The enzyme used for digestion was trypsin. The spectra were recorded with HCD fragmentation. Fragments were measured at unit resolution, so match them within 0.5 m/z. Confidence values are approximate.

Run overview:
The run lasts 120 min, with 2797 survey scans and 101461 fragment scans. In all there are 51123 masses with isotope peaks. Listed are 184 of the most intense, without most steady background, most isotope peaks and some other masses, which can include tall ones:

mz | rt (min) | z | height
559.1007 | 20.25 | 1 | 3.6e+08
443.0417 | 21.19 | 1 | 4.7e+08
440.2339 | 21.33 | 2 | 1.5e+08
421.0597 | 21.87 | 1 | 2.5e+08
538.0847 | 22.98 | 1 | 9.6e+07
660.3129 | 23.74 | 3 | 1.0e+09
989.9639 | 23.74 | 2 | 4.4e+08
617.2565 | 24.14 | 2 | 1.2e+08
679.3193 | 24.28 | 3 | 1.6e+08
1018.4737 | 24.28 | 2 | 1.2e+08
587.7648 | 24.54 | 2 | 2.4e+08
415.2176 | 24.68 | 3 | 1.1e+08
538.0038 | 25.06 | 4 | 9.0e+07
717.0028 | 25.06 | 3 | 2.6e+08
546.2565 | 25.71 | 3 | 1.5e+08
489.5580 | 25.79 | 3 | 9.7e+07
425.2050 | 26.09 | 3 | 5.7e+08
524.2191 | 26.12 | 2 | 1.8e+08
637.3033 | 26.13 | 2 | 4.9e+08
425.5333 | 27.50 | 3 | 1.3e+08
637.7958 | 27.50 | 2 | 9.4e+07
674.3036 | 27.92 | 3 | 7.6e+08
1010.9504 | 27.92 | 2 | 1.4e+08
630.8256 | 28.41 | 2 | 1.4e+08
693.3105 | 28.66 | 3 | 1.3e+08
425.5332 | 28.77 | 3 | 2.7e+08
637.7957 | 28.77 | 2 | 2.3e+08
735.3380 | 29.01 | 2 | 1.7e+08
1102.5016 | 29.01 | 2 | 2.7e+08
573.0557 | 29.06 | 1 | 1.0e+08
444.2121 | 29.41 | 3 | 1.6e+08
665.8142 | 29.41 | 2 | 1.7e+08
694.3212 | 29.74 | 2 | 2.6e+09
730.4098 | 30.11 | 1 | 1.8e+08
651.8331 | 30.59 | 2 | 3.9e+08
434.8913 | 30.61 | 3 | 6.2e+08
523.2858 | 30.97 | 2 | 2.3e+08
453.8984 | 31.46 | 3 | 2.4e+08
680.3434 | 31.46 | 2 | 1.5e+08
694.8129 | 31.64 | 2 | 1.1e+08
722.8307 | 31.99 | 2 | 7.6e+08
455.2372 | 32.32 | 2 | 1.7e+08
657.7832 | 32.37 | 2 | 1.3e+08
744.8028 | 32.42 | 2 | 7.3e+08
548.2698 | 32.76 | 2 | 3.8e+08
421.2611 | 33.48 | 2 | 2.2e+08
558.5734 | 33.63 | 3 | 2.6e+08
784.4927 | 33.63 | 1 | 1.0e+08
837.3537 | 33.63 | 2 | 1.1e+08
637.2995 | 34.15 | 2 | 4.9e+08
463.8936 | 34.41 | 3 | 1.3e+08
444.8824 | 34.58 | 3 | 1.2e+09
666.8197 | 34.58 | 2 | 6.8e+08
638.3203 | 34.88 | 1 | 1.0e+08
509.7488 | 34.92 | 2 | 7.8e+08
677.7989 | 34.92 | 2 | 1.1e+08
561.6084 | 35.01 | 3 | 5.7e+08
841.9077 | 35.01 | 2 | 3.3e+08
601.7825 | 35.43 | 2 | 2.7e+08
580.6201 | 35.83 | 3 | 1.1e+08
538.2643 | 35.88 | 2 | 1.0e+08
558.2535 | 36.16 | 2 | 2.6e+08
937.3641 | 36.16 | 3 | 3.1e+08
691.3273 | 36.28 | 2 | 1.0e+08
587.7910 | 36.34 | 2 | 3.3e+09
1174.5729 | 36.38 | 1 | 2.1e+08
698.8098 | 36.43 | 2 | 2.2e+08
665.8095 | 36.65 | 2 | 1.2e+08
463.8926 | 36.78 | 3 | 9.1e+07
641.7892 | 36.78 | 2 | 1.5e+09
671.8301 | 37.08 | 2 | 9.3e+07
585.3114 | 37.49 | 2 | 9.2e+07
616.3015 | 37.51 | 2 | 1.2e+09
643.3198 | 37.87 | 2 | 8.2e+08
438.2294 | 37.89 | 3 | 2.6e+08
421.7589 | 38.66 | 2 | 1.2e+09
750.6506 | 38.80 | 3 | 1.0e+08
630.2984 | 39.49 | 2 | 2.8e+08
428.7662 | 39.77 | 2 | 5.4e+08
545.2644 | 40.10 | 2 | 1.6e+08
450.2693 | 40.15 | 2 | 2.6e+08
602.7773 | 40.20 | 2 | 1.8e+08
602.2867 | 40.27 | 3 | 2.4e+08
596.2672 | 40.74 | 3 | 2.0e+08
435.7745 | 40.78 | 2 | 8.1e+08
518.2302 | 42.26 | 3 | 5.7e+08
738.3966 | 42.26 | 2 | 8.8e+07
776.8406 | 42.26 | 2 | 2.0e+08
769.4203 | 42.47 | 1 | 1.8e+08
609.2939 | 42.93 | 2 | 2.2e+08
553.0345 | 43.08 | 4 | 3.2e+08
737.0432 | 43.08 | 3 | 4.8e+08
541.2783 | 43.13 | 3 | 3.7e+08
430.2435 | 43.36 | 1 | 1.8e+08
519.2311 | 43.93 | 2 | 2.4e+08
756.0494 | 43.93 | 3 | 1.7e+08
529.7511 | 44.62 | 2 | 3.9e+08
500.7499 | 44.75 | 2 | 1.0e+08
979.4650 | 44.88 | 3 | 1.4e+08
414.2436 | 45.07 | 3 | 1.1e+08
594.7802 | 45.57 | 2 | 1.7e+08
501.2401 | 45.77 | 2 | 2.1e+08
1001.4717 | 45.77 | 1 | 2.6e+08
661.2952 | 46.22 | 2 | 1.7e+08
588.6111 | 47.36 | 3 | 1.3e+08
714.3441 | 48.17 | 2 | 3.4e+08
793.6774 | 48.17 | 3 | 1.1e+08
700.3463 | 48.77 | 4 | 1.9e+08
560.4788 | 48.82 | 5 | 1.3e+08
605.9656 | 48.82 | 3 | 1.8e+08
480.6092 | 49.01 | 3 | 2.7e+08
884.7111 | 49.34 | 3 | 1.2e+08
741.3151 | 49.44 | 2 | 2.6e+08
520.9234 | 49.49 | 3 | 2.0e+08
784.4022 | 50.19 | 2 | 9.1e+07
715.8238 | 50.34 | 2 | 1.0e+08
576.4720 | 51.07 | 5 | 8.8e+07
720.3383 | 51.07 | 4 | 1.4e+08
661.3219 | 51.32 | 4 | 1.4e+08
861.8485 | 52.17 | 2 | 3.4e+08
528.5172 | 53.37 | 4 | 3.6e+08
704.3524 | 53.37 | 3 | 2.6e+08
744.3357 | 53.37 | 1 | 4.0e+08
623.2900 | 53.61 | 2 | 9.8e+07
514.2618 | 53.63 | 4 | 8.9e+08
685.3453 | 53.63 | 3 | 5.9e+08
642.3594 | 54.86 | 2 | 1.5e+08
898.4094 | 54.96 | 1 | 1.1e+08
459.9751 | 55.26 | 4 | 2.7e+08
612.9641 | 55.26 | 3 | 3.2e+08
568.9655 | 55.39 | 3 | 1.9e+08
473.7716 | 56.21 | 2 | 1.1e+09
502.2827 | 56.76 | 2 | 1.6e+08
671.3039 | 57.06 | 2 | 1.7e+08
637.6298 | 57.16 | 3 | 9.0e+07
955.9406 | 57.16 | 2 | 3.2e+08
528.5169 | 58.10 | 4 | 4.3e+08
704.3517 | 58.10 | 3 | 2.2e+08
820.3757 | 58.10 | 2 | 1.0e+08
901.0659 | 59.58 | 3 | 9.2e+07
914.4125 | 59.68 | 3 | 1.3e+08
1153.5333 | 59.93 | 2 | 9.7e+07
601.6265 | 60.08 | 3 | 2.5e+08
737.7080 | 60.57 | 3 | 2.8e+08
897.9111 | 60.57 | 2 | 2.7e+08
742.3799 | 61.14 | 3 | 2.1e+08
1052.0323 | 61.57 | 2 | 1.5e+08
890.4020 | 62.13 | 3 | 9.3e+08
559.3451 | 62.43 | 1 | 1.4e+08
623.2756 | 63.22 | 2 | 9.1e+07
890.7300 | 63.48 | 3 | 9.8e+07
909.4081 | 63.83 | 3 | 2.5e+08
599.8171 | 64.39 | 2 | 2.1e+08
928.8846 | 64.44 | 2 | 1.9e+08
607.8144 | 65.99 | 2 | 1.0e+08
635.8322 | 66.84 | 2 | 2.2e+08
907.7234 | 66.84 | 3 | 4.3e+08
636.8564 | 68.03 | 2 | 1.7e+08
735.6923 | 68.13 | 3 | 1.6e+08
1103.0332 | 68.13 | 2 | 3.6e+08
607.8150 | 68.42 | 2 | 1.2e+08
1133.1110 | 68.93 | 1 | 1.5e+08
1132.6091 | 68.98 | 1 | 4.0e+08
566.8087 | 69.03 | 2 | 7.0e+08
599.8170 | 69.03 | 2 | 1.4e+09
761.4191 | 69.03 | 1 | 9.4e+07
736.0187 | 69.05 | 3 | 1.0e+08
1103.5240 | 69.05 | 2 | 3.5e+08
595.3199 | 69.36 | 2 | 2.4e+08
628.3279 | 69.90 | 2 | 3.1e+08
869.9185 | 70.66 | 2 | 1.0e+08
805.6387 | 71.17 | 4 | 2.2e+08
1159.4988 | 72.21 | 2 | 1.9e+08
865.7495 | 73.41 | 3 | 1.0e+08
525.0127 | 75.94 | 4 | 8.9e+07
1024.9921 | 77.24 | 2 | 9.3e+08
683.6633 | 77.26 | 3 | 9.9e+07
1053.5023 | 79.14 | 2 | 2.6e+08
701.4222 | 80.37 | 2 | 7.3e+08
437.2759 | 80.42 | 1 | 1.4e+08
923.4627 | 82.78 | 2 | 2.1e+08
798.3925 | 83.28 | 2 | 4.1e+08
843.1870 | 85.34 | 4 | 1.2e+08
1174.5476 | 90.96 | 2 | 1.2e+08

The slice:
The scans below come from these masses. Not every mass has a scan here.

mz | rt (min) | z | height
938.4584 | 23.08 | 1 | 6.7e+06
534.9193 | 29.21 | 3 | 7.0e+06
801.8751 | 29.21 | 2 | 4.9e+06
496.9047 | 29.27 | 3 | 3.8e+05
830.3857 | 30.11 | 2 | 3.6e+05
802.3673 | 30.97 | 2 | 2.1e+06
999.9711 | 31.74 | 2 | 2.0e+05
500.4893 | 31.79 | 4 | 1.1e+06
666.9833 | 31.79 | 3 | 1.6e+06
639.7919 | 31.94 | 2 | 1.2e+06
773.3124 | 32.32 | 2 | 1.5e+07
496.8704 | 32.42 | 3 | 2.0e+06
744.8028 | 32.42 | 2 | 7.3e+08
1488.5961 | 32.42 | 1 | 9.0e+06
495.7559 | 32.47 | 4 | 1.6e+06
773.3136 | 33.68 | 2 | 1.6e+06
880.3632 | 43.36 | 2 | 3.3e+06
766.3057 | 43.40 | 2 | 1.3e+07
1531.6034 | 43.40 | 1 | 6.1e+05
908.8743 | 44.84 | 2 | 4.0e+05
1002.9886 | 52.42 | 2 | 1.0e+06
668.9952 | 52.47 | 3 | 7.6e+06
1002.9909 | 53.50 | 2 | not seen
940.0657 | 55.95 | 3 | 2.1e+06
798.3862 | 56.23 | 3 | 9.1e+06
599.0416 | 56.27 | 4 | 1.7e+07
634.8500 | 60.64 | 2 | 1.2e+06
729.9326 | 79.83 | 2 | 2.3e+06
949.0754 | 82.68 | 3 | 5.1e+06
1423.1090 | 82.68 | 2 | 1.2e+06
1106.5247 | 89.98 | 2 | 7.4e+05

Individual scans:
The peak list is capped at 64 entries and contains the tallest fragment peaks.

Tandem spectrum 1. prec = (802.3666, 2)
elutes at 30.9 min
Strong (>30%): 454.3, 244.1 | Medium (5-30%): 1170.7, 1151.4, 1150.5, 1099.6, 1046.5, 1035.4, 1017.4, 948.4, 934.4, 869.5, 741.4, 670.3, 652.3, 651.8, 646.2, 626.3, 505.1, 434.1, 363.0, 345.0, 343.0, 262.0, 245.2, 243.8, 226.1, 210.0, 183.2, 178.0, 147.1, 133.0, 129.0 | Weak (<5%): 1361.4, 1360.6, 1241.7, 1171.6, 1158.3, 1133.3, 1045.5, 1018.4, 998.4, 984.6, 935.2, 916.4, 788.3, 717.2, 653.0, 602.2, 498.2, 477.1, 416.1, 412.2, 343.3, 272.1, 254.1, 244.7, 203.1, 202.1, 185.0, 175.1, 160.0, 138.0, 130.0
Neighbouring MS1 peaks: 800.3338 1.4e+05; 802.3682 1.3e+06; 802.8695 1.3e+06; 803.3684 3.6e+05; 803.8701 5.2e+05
ID: N[Deamidated]SC[Carbamidomethyl]AADDKATDPLPK [almost certain, 98%]
Peak assignments:
- 129.0: y1-H2O
- 147.1: y1
- 175.1: a2
- 185.0: b2-H2O
- 203.1: b2
- 226.1: y2-H2O
- 244.1: y2
- 345.0: b3-H2O
- 363.0: b3
- 416.1: b4-H2O
- 434.1: b4
- 454.3: y4
- 477.1: a5
- 505.1: b5
- 602.2: b6-H2O
- 652.3: y6-H2O
- 670.3: y6
- 717.2: b7-H2O
- 741.4: y7
- 869.5: y8
- 916.4: b9-H2O
- 934.4: b9
- 935.2: b9 M+1
- 984.6: y9
- 1017.4: b10-H2O
- 1035.4: b10
- 1099.6: y10
- 1133.3: b11-NH3
- 1150.5: b11
- 1151.4: b11 M+1
- 1170.7: y11
- 1171.6: y11 M+1
- 1241.7: y12
- 1360.6: b13

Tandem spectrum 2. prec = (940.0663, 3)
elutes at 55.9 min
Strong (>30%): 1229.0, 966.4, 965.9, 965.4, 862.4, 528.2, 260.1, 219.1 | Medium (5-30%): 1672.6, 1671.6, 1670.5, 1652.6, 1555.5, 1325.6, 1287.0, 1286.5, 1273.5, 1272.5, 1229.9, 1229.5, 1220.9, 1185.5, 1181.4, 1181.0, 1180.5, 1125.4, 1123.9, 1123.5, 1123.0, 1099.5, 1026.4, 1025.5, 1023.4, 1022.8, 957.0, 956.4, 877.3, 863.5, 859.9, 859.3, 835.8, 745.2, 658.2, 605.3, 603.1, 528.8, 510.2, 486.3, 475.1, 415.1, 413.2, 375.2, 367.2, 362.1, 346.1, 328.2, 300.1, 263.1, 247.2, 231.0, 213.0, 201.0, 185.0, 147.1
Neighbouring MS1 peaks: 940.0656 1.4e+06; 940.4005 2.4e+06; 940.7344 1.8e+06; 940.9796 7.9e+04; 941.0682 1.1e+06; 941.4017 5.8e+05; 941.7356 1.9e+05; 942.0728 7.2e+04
ID: VFDPDSLDPDRC[Carbamidomethyl]ESC[Carbamidomethyl]YGAETEDIK [almost certain, 99%]
Peak assignments:
- 147.1: y1
- 219.1: a2
- 247.2: b2
- 260.1: y2
- 362.1: b3
- 367.2: y6 2+
- 375.2: y3
- 486.3: y4-H2O
- 605.3: y5
- 859.3: y14 2+
- 862.4: y8
- 863.5: y8 M+1
- 956.4: y16-H2O 2+
- 965.4: y16 2+
- 1023.4: y17 2+
- 1025.5: y9
- 1026.4: y9 M+1
- 1123.0: y19 2+
- 1180.5: y20 2+
- 1185.5: y10
- 1229.0: y21 2+
- 1272.5: y11
- 1273.5: y11 M+1
- 1286.5: y22 2+

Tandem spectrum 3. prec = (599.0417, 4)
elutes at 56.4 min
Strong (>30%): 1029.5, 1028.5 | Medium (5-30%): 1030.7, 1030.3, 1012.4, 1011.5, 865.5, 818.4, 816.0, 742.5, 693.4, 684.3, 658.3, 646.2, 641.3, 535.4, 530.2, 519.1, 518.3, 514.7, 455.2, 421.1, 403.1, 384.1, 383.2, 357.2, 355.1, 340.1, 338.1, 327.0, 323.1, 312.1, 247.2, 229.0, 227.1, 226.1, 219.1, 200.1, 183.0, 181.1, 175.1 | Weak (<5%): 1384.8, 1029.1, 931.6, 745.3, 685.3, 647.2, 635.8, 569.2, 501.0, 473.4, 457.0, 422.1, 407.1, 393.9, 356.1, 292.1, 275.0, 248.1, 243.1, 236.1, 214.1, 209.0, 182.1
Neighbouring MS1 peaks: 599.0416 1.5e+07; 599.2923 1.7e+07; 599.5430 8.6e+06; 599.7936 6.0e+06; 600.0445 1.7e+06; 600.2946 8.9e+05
ID: ENEYQVFVNNKPIC[Carbamidomethyl]QFAHR [almost certain, 99%]
Peak assignments:
- 175.1: y1
- 226.1: b2-H2O
- 312.1: y2
- 355.1: b3-H2O
- 383.2: y3
- 530.2: y4
- 635.8: y10 2+
- 641.3: y5-NH3
- 646.2: b5-H2O
- 658.3: y5
- 742.5: y12 2+
- 745.3: b6-H2O
- 816.0: y13 2+
- 818.4: y6
- 865.5: y14 2+
- 1028.5: y8
- 1384.8: y11

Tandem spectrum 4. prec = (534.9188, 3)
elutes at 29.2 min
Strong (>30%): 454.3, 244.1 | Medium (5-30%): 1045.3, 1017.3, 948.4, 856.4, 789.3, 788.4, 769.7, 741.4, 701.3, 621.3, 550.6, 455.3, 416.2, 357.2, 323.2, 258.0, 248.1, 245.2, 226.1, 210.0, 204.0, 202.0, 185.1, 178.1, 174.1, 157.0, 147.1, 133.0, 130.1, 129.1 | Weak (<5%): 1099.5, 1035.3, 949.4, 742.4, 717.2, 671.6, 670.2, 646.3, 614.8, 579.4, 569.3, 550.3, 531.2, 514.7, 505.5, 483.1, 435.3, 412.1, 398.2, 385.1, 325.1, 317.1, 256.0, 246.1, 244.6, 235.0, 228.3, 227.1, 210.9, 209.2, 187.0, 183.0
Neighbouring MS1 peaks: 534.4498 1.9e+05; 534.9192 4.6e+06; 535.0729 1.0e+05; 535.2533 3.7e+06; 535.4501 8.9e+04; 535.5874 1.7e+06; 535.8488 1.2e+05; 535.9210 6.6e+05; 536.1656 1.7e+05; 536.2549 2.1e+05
Against scan 1, the neutral mass is about 0.98 Da lighter. The peaks in common include scan 1's y1, y2, y4, y7 and y10.
ID: NSC[Carbamidomethyl]AADDKATDPLPK [almost certain, 99%]
Peak assignments:
- 129.1: y1-H2O
- 147.1: y1
- 174.1: a2
- 185.1: b2-NH3
- 202.0: b2
- 226.1: y2-H2O
- 244.1: y2
- 357.2: y3
- 435.3: y8 2+
- 454.3: y4
- 455.3: y4 M+1
- 550.3: y10 2+
- 569.3: y5
- 621.3: y12 2+
- 701.3: y13 2+
- 717.2: b7-NH3
- 741.4: y7
- 742.4: y7 M+1
- 1017.3: b10-NH3
- 1099.5: y10

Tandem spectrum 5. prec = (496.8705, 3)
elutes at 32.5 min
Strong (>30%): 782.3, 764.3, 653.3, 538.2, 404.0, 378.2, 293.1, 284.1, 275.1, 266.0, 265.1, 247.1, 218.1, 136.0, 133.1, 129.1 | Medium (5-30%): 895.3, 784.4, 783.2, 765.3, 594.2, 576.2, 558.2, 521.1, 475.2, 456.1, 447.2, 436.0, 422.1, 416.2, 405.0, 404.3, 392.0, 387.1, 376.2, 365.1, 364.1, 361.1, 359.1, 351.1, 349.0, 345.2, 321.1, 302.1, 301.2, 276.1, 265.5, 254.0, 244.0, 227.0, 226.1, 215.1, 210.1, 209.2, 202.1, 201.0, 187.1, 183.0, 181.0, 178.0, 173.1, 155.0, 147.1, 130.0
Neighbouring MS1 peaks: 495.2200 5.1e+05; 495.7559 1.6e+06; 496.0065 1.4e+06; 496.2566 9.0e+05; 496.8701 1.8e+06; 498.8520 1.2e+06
ID: EYEATLEDC[Carbamidomethyl]C[Carbamidomethyl]AK [almost certain, 99%]
Peak assignments:
- 129.1: y1-H2O
- 136.0: immonium Y
- 147.1: y1
- 218.1: y2
- 265.1: a2
- 275.1: b2-H2O
- 293.1: b2
- 345.2: b6-H2O 2+
- 361.1: y3-NH3
- 378.2: y3
- 422.1: b3
- 475.2: b4-H2O
- 538.2: y4
- 576.2: b5-H2O
- 594.2: b5
- 653.3: y5
- 782.3: y6
- 783.2: y6 M+1
- 895.3: y7

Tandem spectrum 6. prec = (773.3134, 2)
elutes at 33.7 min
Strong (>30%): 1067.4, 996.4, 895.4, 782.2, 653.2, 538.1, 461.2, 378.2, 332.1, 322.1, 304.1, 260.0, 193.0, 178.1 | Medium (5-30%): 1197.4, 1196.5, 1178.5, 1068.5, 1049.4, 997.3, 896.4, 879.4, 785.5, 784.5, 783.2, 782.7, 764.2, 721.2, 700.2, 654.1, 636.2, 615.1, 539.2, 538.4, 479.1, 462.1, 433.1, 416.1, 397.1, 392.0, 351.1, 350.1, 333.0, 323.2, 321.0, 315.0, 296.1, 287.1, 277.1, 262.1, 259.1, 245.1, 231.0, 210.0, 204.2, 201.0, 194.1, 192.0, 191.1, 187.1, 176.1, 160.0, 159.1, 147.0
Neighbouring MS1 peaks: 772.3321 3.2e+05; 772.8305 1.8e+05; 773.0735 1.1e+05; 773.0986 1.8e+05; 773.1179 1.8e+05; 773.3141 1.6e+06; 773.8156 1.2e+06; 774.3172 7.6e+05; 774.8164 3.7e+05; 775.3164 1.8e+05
Compared with scan 5, the neutral mass is about 57.02 Da heavier. Recurring here: scan 5's y1, y3, y4, y5, y6 and y7. Shifted by that mass: that scan's b2 to 350.1, b3 to 479.1.
ID: E[Carbamidomethyl]YEATLEDC[Carbamidomethyl]C[Carbamidomethyl]AK [more likely than not, 75%] / [Carbamidomethyl]-EYEATLEDC[Carbamidomethyl]C[Carbamidomethyl]AK [less likely, 10%]
Same sequence; the site is what is uncertain.
Peak assignments for the first candidate:
- 147.0: y1
- 159.1: a1
- 322.1: a2
- 332.1: b2-H2O
- 350.1: b2
- 378.2: y3
- 461.2: b3-H2O
- 462.1: b3-H2O M+1
- 479.1: b3
- 538.1: y4
- 636.2: y5-NH3
- 653.2: y5
- 654.1: y5 M+1
- 782.2: y6
- 895.4: y7
- 896.4: y7 M+1
- 996.4: y8
- 997.3: y8 M+1
- 1049.4: y9-H2O
- 1067.4: y9
- 1068.5: y9 M+1
- 1178.5: y10-H2O
- 1196.5: y10
- 1197.4: y10 M+1

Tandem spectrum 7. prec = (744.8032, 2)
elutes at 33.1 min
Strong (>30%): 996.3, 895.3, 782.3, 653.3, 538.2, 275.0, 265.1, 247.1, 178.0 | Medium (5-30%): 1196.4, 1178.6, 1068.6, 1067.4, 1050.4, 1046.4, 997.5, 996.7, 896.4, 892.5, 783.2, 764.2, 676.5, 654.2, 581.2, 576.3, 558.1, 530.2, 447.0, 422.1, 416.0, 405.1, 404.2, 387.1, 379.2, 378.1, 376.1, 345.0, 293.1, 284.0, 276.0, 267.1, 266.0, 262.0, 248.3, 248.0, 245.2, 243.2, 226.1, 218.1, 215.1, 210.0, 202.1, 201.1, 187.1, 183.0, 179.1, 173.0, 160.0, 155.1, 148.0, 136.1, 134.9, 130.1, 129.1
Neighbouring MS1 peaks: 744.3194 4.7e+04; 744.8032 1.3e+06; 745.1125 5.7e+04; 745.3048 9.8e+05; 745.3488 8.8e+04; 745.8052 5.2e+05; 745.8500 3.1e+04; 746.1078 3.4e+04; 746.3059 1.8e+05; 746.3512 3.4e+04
The same neutral mass as scan 5, at another charge. The peaks in common include scan 5's b2, b3, y2, y3, y4, y5, y6 and y7.
ID: EYEATLEDC[Carbamidomethyl]C[Carbamidomethyl]AK [almost certain, 99%]
Peak assignments:
- 129.1: y1-H2O
- 136.1: immonium Y
- 201.1: y2-NH3
- 218.1: y2
- 265.1: a2
- 275.0: b2-H2O
- 293.1: b2
- 378.1: y3
- 379.2: y3 M+1
- 404.2: b3-H2O
- 422.1: b3
- 538.2: y4
- 576.3: b5-H2O
- 653.3: y5
- 654.2: y5 M+1
- 764.2: y6-H2O
- 782.3: y6
- 783.2: y6 M+1
- 895.3: y7
- 896.4: y7 M+1
- 996.3: y8
- 1050.4: y9-NH3
- 1067.4: y9
- 1068.6: y9 M+1
- 1196.4: y10

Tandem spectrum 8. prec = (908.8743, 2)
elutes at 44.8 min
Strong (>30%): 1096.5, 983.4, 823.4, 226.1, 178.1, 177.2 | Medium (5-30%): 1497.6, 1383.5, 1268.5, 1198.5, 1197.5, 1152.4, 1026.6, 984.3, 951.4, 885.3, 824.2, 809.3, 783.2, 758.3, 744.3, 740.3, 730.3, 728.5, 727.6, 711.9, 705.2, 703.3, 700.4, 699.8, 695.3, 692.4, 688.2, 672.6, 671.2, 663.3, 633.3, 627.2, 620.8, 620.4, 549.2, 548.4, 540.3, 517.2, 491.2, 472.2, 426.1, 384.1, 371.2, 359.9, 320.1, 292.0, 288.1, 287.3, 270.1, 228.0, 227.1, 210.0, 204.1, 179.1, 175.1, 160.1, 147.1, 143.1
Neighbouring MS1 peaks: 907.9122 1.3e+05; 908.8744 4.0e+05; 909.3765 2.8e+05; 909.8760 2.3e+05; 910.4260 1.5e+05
ID: [Carbamidomethyl]-FDGGDATIC[Carbamidomethyl]C[Carbamidomethyl]GSC[Carbamidomethyl]ALR [about even, 55%] / FD[Carbamidomethyl]GGDATIC[Carbamidomethyl]C[Carbamidomethyl]GSC[Carbamidomethyl]ALR [less likely, 10%]
Same sequence; the site is what is uncertain.
Peak assignments for the first candidate:
- 175.1: y1
- 177.2: a1
- 270.1: y2-H2O
- 288.1: y2
- 292.0: a2
- 320.1: b2
- 549.2: b5
- 663.3: y6
- 692.4: y12 2+
- 703.3: b7-H2O
- 823.4: y7
- 824.2: y7 M+1
- 983.4: y8
- 984.3: y8 M+1
- 1096.5: y9
- 1197.5: y10
- 1198.5: y10 M+1
- 1268.5: y11
- 1383.5: y12
- 1497.6: y14

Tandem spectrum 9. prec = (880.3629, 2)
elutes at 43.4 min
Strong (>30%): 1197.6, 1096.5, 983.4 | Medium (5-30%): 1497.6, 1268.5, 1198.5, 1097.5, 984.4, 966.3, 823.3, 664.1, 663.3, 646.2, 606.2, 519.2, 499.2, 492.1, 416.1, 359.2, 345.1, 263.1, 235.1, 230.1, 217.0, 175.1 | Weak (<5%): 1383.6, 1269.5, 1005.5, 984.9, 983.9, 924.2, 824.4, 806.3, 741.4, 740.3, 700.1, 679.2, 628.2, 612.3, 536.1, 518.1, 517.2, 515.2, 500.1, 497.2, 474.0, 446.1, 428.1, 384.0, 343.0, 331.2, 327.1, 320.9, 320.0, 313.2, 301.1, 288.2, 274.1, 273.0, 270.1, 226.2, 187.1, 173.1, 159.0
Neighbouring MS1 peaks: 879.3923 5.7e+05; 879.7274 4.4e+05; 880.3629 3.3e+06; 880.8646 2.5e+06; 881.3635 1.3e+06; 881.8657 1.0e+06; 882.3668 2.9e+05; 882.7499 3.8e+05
ID: FDGGDATIC[Carbamidomethyl]C[Carbamidomethyl]GSC[Carbamidomethyl]ALR [almost certain, 99%]
Peak assignments:
- 175.1: y1
- 235.1: a2
- 263.1: b2
- 270.1: y2-H2O
- 288.2: y2
- 320.0: b3
- 492.1: b5
- 519.2: y4
- 606.2: y5
- 646.2: b7-H2O
- 663.3: y6
- 806.3: y7-NH3
- 823.3: y7
- 824.4: y7 M+1
- 966.3: y8-NH3
- 983.4: y8
- 1096.5: y9
- 1197.6: y10
- 1198.5: y10 M+1
- 1268.5: y11
- 1269.5: y11 M+1
- 1383.6: y12
- 1497.6: y14

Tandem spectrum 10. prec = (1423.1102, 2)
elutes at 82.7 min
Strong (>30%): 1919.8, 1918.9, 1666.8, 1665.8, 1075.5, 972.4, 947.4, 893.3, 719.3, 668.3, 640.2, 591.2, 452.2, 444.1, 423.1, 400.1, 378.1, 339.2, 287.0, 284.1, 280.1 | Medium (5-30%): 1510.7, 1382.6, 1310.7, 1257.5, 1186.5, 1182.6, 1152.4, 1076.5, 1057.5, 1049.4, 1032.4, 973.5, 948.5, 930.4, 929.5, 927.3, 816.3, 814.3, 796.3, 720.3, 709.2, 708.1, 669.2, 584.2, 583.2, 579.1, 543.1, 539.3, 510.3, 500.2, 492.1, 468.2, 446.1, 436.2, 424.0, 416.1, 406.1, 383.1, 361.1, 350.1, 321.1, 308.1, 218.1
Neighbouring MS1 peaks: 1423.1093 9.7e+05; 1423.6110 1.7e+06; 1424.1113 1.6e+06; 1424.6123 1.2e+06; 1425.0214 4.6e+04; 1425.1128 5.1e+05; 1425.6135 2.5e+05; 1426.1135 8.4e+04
ID: GC[Carbamidomethyl]C[Carbamidomethyl]FDSSIPGVPWC[Carbamidomethyl]FKPLQEAEC[Carbamidomethyl]T [highly likely, 90%]
Peak assignments:
- 218.1: b2
- 280.1: y2
- 350.1: a3
- 361.1: b3-NH3
- 378.1: b3
- 591.2: y5-H2O
- 640.2: b5
- 719.3: y6-H2O
- 720.3: y6-H2O M+1
- 796.3: b7-H2O
- 814.3: b7
- 927.3: b8
- 929.5: y8-H2O
- 947.4: y8
- 948.5: y8 M+1
- 1057.5: y9-H2O
- 1075.5: y9
- 1076.5: y9 M+1
- 1152.4: a11
- 1382.6: y11
- 1665.8: y13
- 1666.8: y13 M+1
- 1918.9: y16
- 1919.8: y16 M+1

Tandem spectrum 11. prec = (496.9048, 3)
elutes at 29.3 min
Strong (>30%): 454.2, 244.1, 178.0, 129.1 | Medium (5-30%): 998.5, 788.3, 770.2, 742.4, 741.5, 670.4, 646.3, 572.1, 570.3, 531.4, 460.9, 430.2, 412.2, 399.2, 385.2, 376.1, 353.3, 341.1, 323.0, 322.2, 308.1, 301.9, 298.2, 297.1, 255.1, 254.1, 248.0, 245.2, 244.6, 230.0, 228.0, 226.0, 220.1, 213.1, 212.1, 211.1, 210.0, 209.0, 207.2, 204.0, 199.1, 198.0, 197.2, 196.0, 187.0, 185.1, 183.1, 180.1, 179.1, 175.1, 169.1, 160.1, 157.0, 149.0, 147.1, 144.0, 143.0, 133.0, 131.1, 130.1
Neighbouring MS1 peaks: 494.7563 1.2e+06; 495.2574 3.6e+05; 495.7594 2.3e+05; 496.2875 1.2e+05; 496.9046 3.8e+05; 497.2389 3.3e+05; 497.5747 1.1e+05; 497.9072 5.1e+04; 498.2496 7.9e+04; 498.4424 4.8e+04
Against scan 4, the neutral mass is about 114.04 Da lighter. Recurring here: scan 4's y1, y2, y4 and y7.
ID: SC[Carbamidomethyl]AADDKATDPLPK [almost certain, 99%]
Peak assignments:
- 129.1: y1-H2O
- 147.1: y1
- 220.1: a2
- 226.0: y2-H2O
- 230.0: b2-H2O
- 244.1: y2
- 248.0: b2
- 454.2: y4
- 460.9: b9 2+
- 670.4: y6
- 741.5: y7

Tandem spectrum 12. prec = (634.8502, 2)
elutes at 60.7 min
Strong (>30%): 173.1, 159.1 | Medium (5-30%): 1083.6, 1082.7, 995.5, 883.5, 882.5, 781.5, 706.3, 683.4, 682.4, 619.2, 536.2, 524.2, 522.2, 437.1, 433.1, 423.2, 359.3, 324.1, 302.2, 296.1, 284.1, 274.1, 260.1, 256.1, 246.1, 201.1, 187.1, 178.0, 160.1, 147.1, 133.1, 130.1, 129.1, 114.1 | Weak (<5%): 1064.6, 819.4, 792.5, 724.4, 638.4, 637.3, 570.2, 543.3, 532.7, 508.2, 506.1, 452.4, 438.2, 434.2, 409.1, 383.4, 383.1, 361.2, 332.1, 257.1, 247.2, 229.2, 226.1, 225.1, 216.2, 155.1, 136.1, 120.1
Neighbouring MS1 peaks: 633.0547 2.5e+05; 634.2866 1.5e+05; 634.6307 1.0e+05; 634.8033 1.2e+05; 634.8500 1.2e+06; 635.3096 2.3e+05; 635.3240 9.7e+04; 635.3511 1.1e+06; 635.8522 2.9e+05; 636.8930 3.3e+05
ID: SVSLTVC[Carbamidomethyl]YIVK [almost certain, 99%]
Peak assignments:
- 129.1: y1-H2O
- 136.1: immonium Y
- 147.1: y1
- 159.1: a2
- 187.1: b2
- 229.2: y2-NH3
- 246.1: y2 or a3
- 256.1: b3-H2O
- 274.1: b3
- 522.2: y4
- 682.4: y5
- 683.4: y5 M+1
- 781.5: y6
- 882.5: y7
- 883.5: y7 M+1
- 1064.6: y9-H2O
- 1082.7: y9
- 1083.6: y9 M+1

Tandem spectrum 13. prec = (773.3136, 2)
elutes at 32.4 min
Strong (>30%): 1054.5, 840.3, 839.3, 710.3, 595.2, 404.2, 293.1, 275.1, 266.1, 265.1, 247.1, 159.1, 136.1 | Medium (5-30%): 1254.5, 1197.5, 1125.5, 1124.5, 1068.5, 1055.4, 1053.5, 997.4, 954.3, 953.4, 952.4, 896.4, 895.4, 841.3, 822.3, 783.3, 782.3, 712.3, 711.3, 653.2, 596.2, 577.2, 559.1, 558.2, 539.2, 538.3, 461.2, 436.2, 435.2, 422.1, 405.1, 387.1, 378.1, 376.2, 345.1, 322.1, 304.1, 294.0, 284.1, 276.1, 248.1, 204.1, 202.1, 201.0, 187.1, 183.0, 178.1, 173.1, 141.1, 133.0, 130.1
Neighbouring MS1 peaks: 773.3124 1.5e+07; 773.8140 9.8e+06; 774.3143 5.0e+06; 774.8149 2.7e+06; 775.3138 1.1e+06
ID: EYEATLEDC[Carbamidomethyl]C[Carbamidomethyl]AK[Carbamidomethyl] [about even, 45%] / EYEATLED[Carbamidomethyl]C[Carbamidomethyl]C[Carbamidomethyl]AK [less likely, 20%] / EYEATLE[Carbamidomethyl]DC[Carbamidomethyl]C[Carbamidomethyl]AK [less likely, 10%]
Same sequence; the site is what is uncertain.
Peak assignments for the first candidate:
- 136.1: immonium Y
- 187.1: y1-NH3
- 204.1: y1
- 265.1: a2
- 275.1: y2 or b2-H2O
- 293.1: b2
- 404.2: b3-H2O
- 422.1: b3
- 435.2: y3
- 577.2: y4-H2O
- 595.2: y4
- 710.3: y5
- 839.3: y6
- 952.4: y7
- 1053.5: y8
- 1124.5: y9

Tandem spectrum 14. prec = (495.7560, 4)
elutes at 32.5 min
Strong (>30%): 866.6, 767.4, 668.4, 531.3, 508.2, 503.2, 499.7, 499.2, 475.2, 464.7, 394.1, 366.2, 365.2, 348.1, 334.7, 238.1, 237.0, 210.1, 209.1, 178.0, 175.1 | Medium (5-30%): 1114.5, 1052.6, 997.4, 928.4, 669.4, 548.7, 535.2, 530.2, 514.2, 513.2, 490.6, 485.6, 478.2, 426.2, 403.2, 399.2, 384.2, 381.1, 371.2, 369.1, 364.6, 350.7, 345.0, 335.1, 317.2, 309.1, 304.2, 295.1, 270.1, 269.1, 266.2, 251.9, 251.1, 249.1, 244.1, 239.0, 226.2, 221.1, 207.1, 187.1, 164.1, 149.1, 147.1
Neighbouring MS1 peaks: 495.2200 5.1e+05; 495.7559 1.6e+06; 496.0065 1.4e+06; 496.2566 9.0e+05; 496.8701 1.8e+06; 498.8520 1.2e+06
ID: HVEHPQEASVVVHQVER [almost certain, 99%]
Peak assignments:
- 175.1: y1
- 209.1: a2
- 237.0: b2
- 266.2: y4 2+
- 304.2: y2
- 334.7: y5 2+
- 384.2: y6 2+
- 403.2: y3
- 464.7: b8 2+
- 499.2: b9-H2O 2+
- 503.2: b4
- 508.2: b9 2+
- 513.2: y4-H2O
- 531.3: y4
- 668.4: y5
- 669.4: y5 M+1
- 767.4: y6
- 866.6: y7
- 928.4: b8
- 997.4: b9-H2O
- 1052.6: y9
- 1114.5: b10

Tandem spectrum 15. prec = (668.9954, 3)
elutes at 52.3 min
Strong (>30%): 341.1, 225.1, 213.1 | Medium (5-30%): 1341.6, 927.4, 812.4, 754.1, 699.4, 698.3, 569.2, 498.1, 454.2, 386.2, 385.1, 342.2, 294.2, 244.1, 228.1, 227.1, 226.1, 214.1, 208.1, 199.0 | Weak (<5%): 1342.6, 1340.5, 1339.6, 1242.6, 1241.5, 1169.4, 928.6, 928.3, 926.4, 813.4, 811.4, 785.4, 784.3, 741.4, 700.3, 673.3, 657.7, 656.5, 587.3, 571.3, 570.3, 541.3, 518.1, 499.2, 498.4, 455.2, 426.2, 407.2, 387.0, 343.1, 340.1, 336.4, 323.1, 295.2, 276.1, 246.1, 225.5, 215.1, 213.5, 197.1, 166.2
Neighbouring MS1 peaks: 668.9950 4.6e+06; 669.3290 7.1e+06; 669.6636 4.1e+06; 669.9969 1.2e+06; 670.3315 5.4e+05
ID: SHC[Carbamidomethyl]IAEIDKDAVPENLPP [almost certain, 99%]
Peak assignments:
- 197.1: a2
- 213.1: y2
- 225.1: b2
- 385.1: b3
- 541.3: a5
- 698.3: b6
- 699.4: b6 M+1
- 811.4: b7
- 926.4: b8
- 1169.4: b10
- 1339.6: b12

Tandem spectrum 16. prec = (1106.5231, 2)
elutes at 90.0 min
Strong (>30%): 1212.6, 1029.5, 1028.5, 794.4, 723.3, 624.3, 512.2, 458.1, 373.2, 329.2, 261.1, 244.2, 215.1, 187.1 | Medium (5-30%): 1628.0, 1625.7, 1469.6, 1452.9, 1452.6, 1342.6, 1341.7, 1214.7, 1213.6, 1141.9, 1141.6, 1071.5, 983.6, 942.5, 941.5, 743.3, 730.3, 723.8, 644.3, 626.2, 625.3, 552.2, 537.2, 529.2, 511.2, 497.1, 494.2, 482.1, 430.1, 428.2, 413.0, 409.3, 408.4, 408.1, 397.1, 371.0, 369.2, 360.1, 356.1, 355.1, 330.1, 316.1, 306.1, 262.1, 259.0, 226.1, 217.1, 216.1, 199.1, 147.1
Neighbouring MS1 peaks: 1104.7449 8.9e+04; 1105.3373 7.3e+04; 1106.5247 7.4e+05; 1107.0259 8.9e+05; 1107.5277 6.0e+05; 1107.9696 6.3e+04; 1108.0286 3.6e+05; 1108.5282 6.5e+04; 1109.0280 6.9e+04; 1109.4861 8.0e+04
ID: DVNEEGVQEALSFAVSEFNK [almost certain, 99%]
Peak assignments:
- 147.1: y1
- 187.1: a2
- 215.1: b2
- 261.1: y2
- 329.2: b3
- 408.1: y3
- 430.1: a4
- 458.1: b4
- 537.2: y4
- 624.3: y5
- 625.3: y5 M+1
- 644.3: b6
- 723.3: y6
- 743.3: b7
- 794.4: y7
- 941.5: y8
- 1028.5: y9
- 1029.5: y9 M+1
- 1071.5: b10
- 1141.6: y10
- 1212.6: y11
- 1213.6: y11 M+1
- 1341.7: y12
- 1469.6: y13
- 1625.7: y15

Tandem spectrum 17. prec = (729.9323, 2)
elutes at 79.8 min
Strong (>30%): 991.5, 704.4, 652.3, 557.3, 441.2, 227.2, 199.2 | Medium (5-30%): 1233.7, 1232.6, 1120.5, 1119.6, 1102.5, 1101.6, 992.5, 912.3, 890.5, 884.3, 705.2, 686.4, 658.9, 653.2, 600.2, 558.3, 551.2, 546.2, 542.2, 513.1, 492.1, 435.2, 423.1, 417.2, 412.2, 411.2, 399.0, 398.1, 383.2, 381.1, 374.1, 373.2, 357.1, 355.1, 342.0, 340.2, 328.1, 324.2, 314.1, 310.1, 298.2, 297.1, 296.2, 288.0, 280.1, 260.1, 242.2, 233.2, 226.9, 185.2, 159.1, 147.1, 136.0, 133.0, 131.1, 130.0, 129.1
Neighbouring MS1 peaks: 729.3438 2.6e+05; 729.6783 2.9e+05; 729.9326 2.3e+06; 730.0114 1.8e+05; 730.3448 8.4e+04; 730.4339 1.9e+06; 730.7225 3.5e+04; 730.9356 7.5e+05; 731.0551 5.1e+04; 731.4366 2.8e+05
ID: LLLQTE[Carbamidomethyl]FPSLLK [more likely than not, 75%]
Peak assignments:
- 129.1: y1-H2O
- 130.0: y1-NH3
- 147.1: y1
- 199.2: a2
- 227.2: b2
- 242.2: y2-H2O
- 260.1: y2
- 340.2: b3
- 373.2: y3
- 557.3: y5
- 558.3: y5 M+1
- 704.4: y6
- 884.3: b7-H2O
- 890.5: y7
- 991.5: y8
- 992.5: y8 M+1
- 1101.6: y9-H2O
- 1119.6: y9
- 1120.5: y9 M+1
- 1232.6: y10
- 1233.7: y10 M+1

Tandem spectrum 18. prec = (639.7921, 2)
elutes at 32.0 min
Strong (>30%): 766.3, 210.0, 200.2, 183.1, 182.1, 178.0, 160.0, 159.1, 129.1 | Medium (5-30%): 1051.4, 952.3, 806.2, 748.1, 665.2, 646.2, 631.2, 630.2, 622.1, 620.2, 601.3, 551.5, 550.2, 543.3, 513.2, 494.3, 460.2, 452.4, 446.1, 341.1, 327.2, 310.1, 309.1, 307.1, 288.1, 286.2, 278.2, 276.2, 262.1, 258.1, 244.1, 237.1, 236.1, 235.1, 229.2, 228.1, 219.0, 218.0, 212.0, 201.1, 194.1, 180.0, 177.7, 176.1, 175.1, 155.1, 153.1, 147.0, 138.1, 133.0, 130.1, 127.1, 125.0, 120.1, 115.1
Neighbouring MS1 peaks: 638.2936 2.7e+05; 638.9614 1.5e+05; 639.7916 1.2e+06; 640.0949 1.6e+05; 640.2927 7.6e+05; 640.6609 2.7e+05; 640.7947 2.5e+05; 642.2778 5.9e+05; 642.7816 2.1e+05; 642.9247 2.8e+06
ID: QVVWTDKDC[Carbamidomethyl]Q [almost certain, 99%]
Peak assignments:
- 129.1: y1-H2O
- 147.0: y1
- 159.1: immonium W
- 200.2: a2
- 210.0: b2-H2O
- 228.1: b2
- 307.1: y2
- 309.1: b3-H2O
- 327.2: b3
- 513.2: b4
- 550.2: y4
- 665.2: y5
- 766.3: y6
- 952.3: y7
- 1051.4: y8

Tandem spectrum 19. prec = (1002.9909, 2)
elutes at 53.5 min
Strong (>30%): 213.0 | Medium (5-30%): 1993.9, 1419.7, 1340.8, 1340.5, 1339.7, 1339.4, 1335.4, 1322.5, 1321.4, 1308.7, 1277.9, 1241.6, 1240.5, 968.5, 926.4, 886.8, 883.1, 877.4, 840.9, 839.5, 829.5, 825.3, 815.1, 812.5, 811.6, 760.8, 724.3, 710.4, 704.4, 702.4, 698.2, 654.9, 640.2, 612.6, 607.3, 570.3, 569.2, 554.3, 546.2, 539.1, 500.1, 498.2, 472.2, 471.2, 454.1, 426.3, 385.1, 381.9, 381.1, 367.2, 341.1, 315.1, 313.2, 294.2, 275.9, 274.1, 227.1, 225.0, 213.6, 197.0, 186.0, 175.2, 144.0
Same neutral mass as scan 15, in a different charge state. Recurring here: scan 15's b2, b3, b6, b8, b12 and y2.
ID: SHC[Carbamidomethyl]IAEIDKDAVPENLPP [almost certain, 99%]
Peak assignments:
- 197.0: a2
- 213.0: y2
- 225.0: b2
- 367.2: b3-H2O
- 385.1: b3
- 498.2: b4
- 698.2: b6
- 926.4: b8
- 1240.5: b11
- 1241.6: b11 M+1
- 1321.4: b12-H2O
- 1339.7: b12

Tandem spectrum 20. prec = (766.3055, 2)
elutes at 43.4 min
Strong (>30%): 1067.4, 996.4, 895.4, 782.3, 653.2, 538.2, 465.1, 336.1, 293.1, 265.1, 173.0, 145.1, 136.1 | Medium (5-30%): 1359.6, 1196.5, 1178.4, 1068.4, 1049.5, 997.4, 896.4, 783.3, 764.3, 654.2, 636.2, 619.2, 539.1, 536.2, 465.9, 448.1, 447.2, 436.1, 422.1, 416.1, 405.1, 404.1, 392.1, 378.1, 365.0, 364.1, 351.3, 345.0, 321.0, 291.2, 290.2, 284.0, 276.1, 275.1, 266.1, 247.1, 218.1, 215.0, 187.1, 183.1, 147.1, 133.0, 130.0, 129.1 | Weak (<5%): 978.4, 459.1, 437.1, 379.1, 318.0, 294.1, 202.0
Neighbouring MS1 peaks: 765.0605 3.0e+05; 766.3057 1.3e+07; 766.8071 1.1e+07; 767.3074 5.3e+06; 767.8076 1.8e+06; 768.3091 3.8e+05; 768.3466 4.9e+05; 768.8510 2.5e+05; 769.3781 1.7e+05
Against scan 7, the neutral mass is about 43.00 Da heavier. Shared peaks include that scan's y3, y4, y5, y6, y7, y8, y9 and y10. Moved by the same mass: that scan's b2 to 336.1, b3 to 465.1.
ID: [Carbamyl]-EYEATLEDC[Carbamidomethyl]C[Carbamidomethyl]AK [highly likely, 90%]
Peak assignments:
- 129.1: y1-H2O
- 136.1: immonium Y
- 145.1: a1
- 147.1: y1
- 173.0: b1
- 218.1: y2
- 318.0: b2-H2O
- 336.1: b2
- 378.1: y3
- 379.1: y3 M+1
- 447.2: b3-H2O
- 448.1: b3-H2O M+1
- 465.1: b3
- 465.9: b3 M+1
- 536.2: b4
- 538.2: y4
- 539.1: y4 M+1
- 619.2: b5-H2O
- 636.2: y5-NH3
- 653.2: y5
- 654.2: y5 M+1
- 764.3: y6-H2O
- 782.3: y6
- 783.3: y6 M+1
- 895.4: y7
- 896.4: y7 M+1
- 978.4: y8-H2O
- 996.4: y8
- 997.4: y8 M+1
- 1049.5: y9-H2O
- 1067.4: y9
- 1068.4: y9 M+1
- 1178.4: y10-H2O
- 1196.5: y10
- 1359.6: y11

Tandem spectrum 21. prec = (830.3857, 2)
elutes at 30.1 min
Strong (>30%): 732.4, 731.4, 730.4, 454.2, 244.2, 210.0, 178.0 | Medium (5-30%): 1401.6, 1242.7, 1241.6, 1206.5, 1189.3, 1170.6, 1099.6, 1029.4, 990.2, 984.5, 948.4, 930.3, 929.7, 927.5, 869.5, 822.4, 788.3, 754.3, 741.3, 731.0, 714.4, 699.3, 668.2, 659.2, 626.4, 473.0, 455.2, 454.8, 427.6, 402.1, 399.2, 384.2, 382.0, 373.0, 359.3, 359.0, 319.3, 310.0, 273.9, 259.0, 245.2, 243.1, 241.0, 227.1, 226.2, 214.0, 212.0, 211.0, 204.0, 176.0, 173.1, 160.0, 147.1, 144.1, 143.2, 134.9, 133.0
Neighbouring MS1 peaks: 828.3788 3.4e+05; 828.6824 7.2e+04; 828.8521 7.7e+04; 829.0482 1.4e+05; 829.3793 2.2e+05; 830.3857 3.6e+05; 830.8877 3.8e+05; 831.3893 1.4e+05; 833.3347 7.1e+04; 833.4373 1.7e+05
ID: [Carbamidomethyl]-NSC[Carbamidomethyl]AADDKATDPLPK [less likely, 35%]
Peak assignments:
- 144.1: a1
- 147.1: y1
- 226.2: y2-H2O
- 241.0: b2-H2O
- 244.2: y2
- 259.0: b2
- 402.1: b3-NH3
- 454.2: y4
- 473.0: b4-NH3
- 659.2: b6-NH3
- 741.3: y7
- 869.5: y8
- 984.5: y9
- 990.2: b9
- 1099.6: y10
- 1170.6: y11
- 1206.5: b11
- 1241.6: y12
- 1242.7: y12 M+1
- 1401.6: y13

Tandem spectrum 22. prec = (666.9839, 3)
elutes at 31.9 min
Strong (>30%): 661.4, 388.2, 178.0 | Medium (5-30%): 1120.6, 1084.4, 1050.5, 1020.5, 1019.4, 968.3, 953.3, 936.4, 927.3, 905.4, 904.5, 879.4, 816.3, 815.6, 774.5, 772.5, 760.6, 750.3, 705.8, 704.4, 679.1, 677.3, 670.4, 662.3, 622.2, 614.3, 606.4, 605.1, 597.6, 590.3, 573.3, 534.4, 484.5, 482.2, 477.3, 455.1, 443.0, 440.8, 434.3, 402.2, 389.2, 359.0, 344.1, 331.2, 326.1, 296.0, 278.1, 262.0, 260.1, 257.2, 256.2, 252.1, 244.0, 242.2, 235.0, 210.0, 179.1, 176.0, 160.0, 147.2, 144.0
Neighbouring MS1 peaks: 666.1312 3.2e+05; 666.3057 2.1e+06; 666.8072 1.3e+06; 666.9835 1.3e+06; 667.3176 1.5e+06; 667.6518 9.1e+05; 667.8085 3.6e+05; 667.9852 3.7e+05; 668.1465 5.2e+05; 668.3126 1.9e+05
ID: KPLNHC[Carbamidomethyl]ETDDQC[Carbamidomethyl]IGALK [almost certain, 99%]
Peak assignments:
- 147.2: y1
- 260.1: y2
- 331.2: y3
- 388.2: y4
- 389.2: y4 M+1
- 590.3: b5
- 705.8: y12 2+
- 750.3: b6
- 879.4: b7
- 904.5: y8
- 936.4: y16 2+
- 1019.4: y9
- 1120.6: y10

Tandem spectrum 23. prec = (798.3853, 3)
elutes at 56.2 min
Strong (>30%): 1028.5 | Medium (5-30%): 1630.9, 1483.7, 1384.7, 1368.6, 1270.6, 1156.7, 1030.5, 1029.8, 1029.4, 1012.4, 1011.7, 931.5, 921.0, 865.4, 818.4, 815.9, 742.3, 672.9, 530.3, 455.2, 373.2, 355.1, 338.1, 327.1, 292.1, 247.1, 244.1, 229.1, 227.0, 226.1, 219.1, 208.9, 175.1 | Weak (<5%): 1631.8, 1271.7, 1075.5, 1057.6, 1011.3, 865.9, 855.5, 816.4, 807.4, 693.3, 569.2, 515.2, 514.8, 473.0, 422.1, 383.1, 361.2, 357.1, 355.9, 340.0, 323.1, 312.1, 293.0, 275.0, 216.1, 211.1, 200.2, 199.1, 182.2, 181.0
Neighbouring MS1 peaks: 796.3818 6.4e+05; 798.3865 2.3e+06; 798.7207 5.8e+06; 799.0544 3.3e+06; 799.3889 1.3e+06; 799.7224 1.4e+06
The same neutral mass as scan 3, at another charge and at about the same time. Recurring here: scan 3's y3, y4, y6, y8, y11, y12 2+, y13 2+ and y14 2+.
ID: ENEYQVFVNNKPIC[Carbamidomethyl]QFAHR [almost certain, 99%]
Peak assignments:
- 175.1: y1
- 216.1: a2
- 226.1: b2-H2O
- 244.1: b2
- 312.1: y2
- 355.1: b3-H2O
- 355.9: b3-H2O M+1
- 373.2: b3
- 383.1: y3
- 514.8: y8 2+
- 530.3: y4
- 742.3: y12 2+
- 815.9: y13 2+
- 818.4: y6
- 865.4: y14 2+
- 931.5: y7
- 1011.3: y16 2+
- 1028.5: y8
- 1029.4: y8 M+1
- 1075.5: y17 2+
- 1156.7: y9
- 1270.6: y10
- 1271.7: y10 M+1
- 1384.7: y11
- 1483.7: y12
- 1630.9: y13
- 1631.8: y13 M+1

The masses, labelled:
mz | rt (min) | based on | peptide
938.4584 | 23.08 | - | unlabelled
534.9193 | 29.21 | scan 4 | NSC[Carbamidomethyl]AADDKATDPLPK
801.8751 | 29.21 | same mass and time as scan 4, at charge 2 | NSC[Carbamidomethyl]AADDKATDPLPK
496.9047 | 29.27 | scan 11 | SC[Carbamidomethyl]AADDKATDPLPK
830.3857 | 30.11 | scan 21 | [Carbamidomethyl]-NSC[Carbamidomethyl]AADDKATDPLPK (only a guess)
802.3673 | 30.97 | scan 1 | N[Deamidated]SC[Carbamidomethyl]AADDKATDPLPK
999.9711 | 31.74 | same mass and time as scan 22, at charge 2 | KPLNHC[Carbamidomethyl]ETDDQC[Carbamidomethyl]IGALK
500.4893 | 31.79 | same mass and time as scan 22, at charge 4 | KPLNHC[Carbamidomethyl]ETDDQC[Carbamidomethyl]IGALK
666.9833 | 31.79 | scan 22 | KPLNHC[Carbamidomethyl]ETDDQC[Carbamidomethyl]IGALK
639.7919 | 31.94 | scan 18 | QVVWTDKDC[Carbamidomethyl]Q
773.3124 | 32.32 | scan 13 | EYEATLEDC[Carbamidomethyl]C[Carbamidomethyl]AK[Carbamidomethyl] (only a guess)
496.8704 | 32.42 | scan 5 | EYEATLEDC[Carbamidomethyl]C[Carbamidomethyl]AK
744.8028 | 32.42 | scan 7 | EYEATLEDC[Carbamidomethyl]C[Carbamidomethyl]AK
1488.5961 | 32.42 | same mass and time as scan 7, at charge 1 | EYEATLEDC[Carbamidomethyl]C[Carbamidomethyl]AK
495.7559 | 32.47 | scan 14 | HVEHPQEASVVVHQVER
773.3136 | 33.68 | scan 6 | E[Carbamidomethyl]YEATLEDC[Carbamidomethyl]C[Carbamidomethyl]AK (site uncertain)
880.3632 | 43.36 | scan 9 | FDGGDATIC[Carbamidomethyl]C[Carbamidomethyl]GSC[Carbamidomethyl]ALR
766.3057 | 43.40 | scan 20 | [Carbamyl]-EYEATLEDC[Carbamidomethyl]C[Carbamidomethyl]AK
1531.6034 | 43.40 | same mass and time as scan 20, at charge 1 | [Carbamyl]-EYEATLEDC[Carbamidomethyl]C[Carbamidomethyl]AK
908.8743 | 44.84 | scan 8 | [Carbamidomethyl]-FDGGDATIC[Carbamidomethyl]C[Carbamidomethyl]GSC[Carbamidomethyl]ALR (uncertain)
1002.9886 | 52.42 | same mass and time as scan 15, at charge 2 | SHC[Carbamidomethyl]IAEIDKDAVPENLPP
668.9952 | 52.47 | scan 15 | SHC[Carbamidomethyl]IAEIDKDAVPENLPP
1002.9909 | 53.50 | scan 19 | SHC[Carbamidomethyl]IAEIDKDAVPENLPP
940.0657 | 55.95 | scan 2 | VFDPDSLDPDRC[Carbamidomethyl]ESC[Carbamidomethyl]YGAETEDIK
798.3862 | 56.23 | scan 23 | ENEYQVFVNNKPIC[Carbamidomethyl]QFAHR
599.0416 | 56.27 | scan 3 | ENEYQVFVNNKPIC[Carbamidomethyl]QFAHR
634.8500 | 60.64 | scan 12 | SVSLTVC[Carbamidomethyl]YIVK
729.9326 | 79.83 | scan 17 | LLLQTE[Carbamidomethyl]FPSLLK (uncertain)
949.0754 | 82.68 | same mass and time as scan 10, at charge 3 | GC[Carbamidomethyl]C[Carbamidomethyl]FDSSIPGVPWC[Carbamidomethyl]FKPLQEAEC[Carbamidomethyl]T
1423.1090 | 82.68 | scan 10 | GC[Carbamidomethyl]C[Carbamidomethyl]FDSSIPGVPWC[Carbamidomethyl]FKPLQEAEC[Carbamidomethyl]T
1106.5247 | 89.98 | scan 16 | DVNEEGVQEALSFAVSEFNK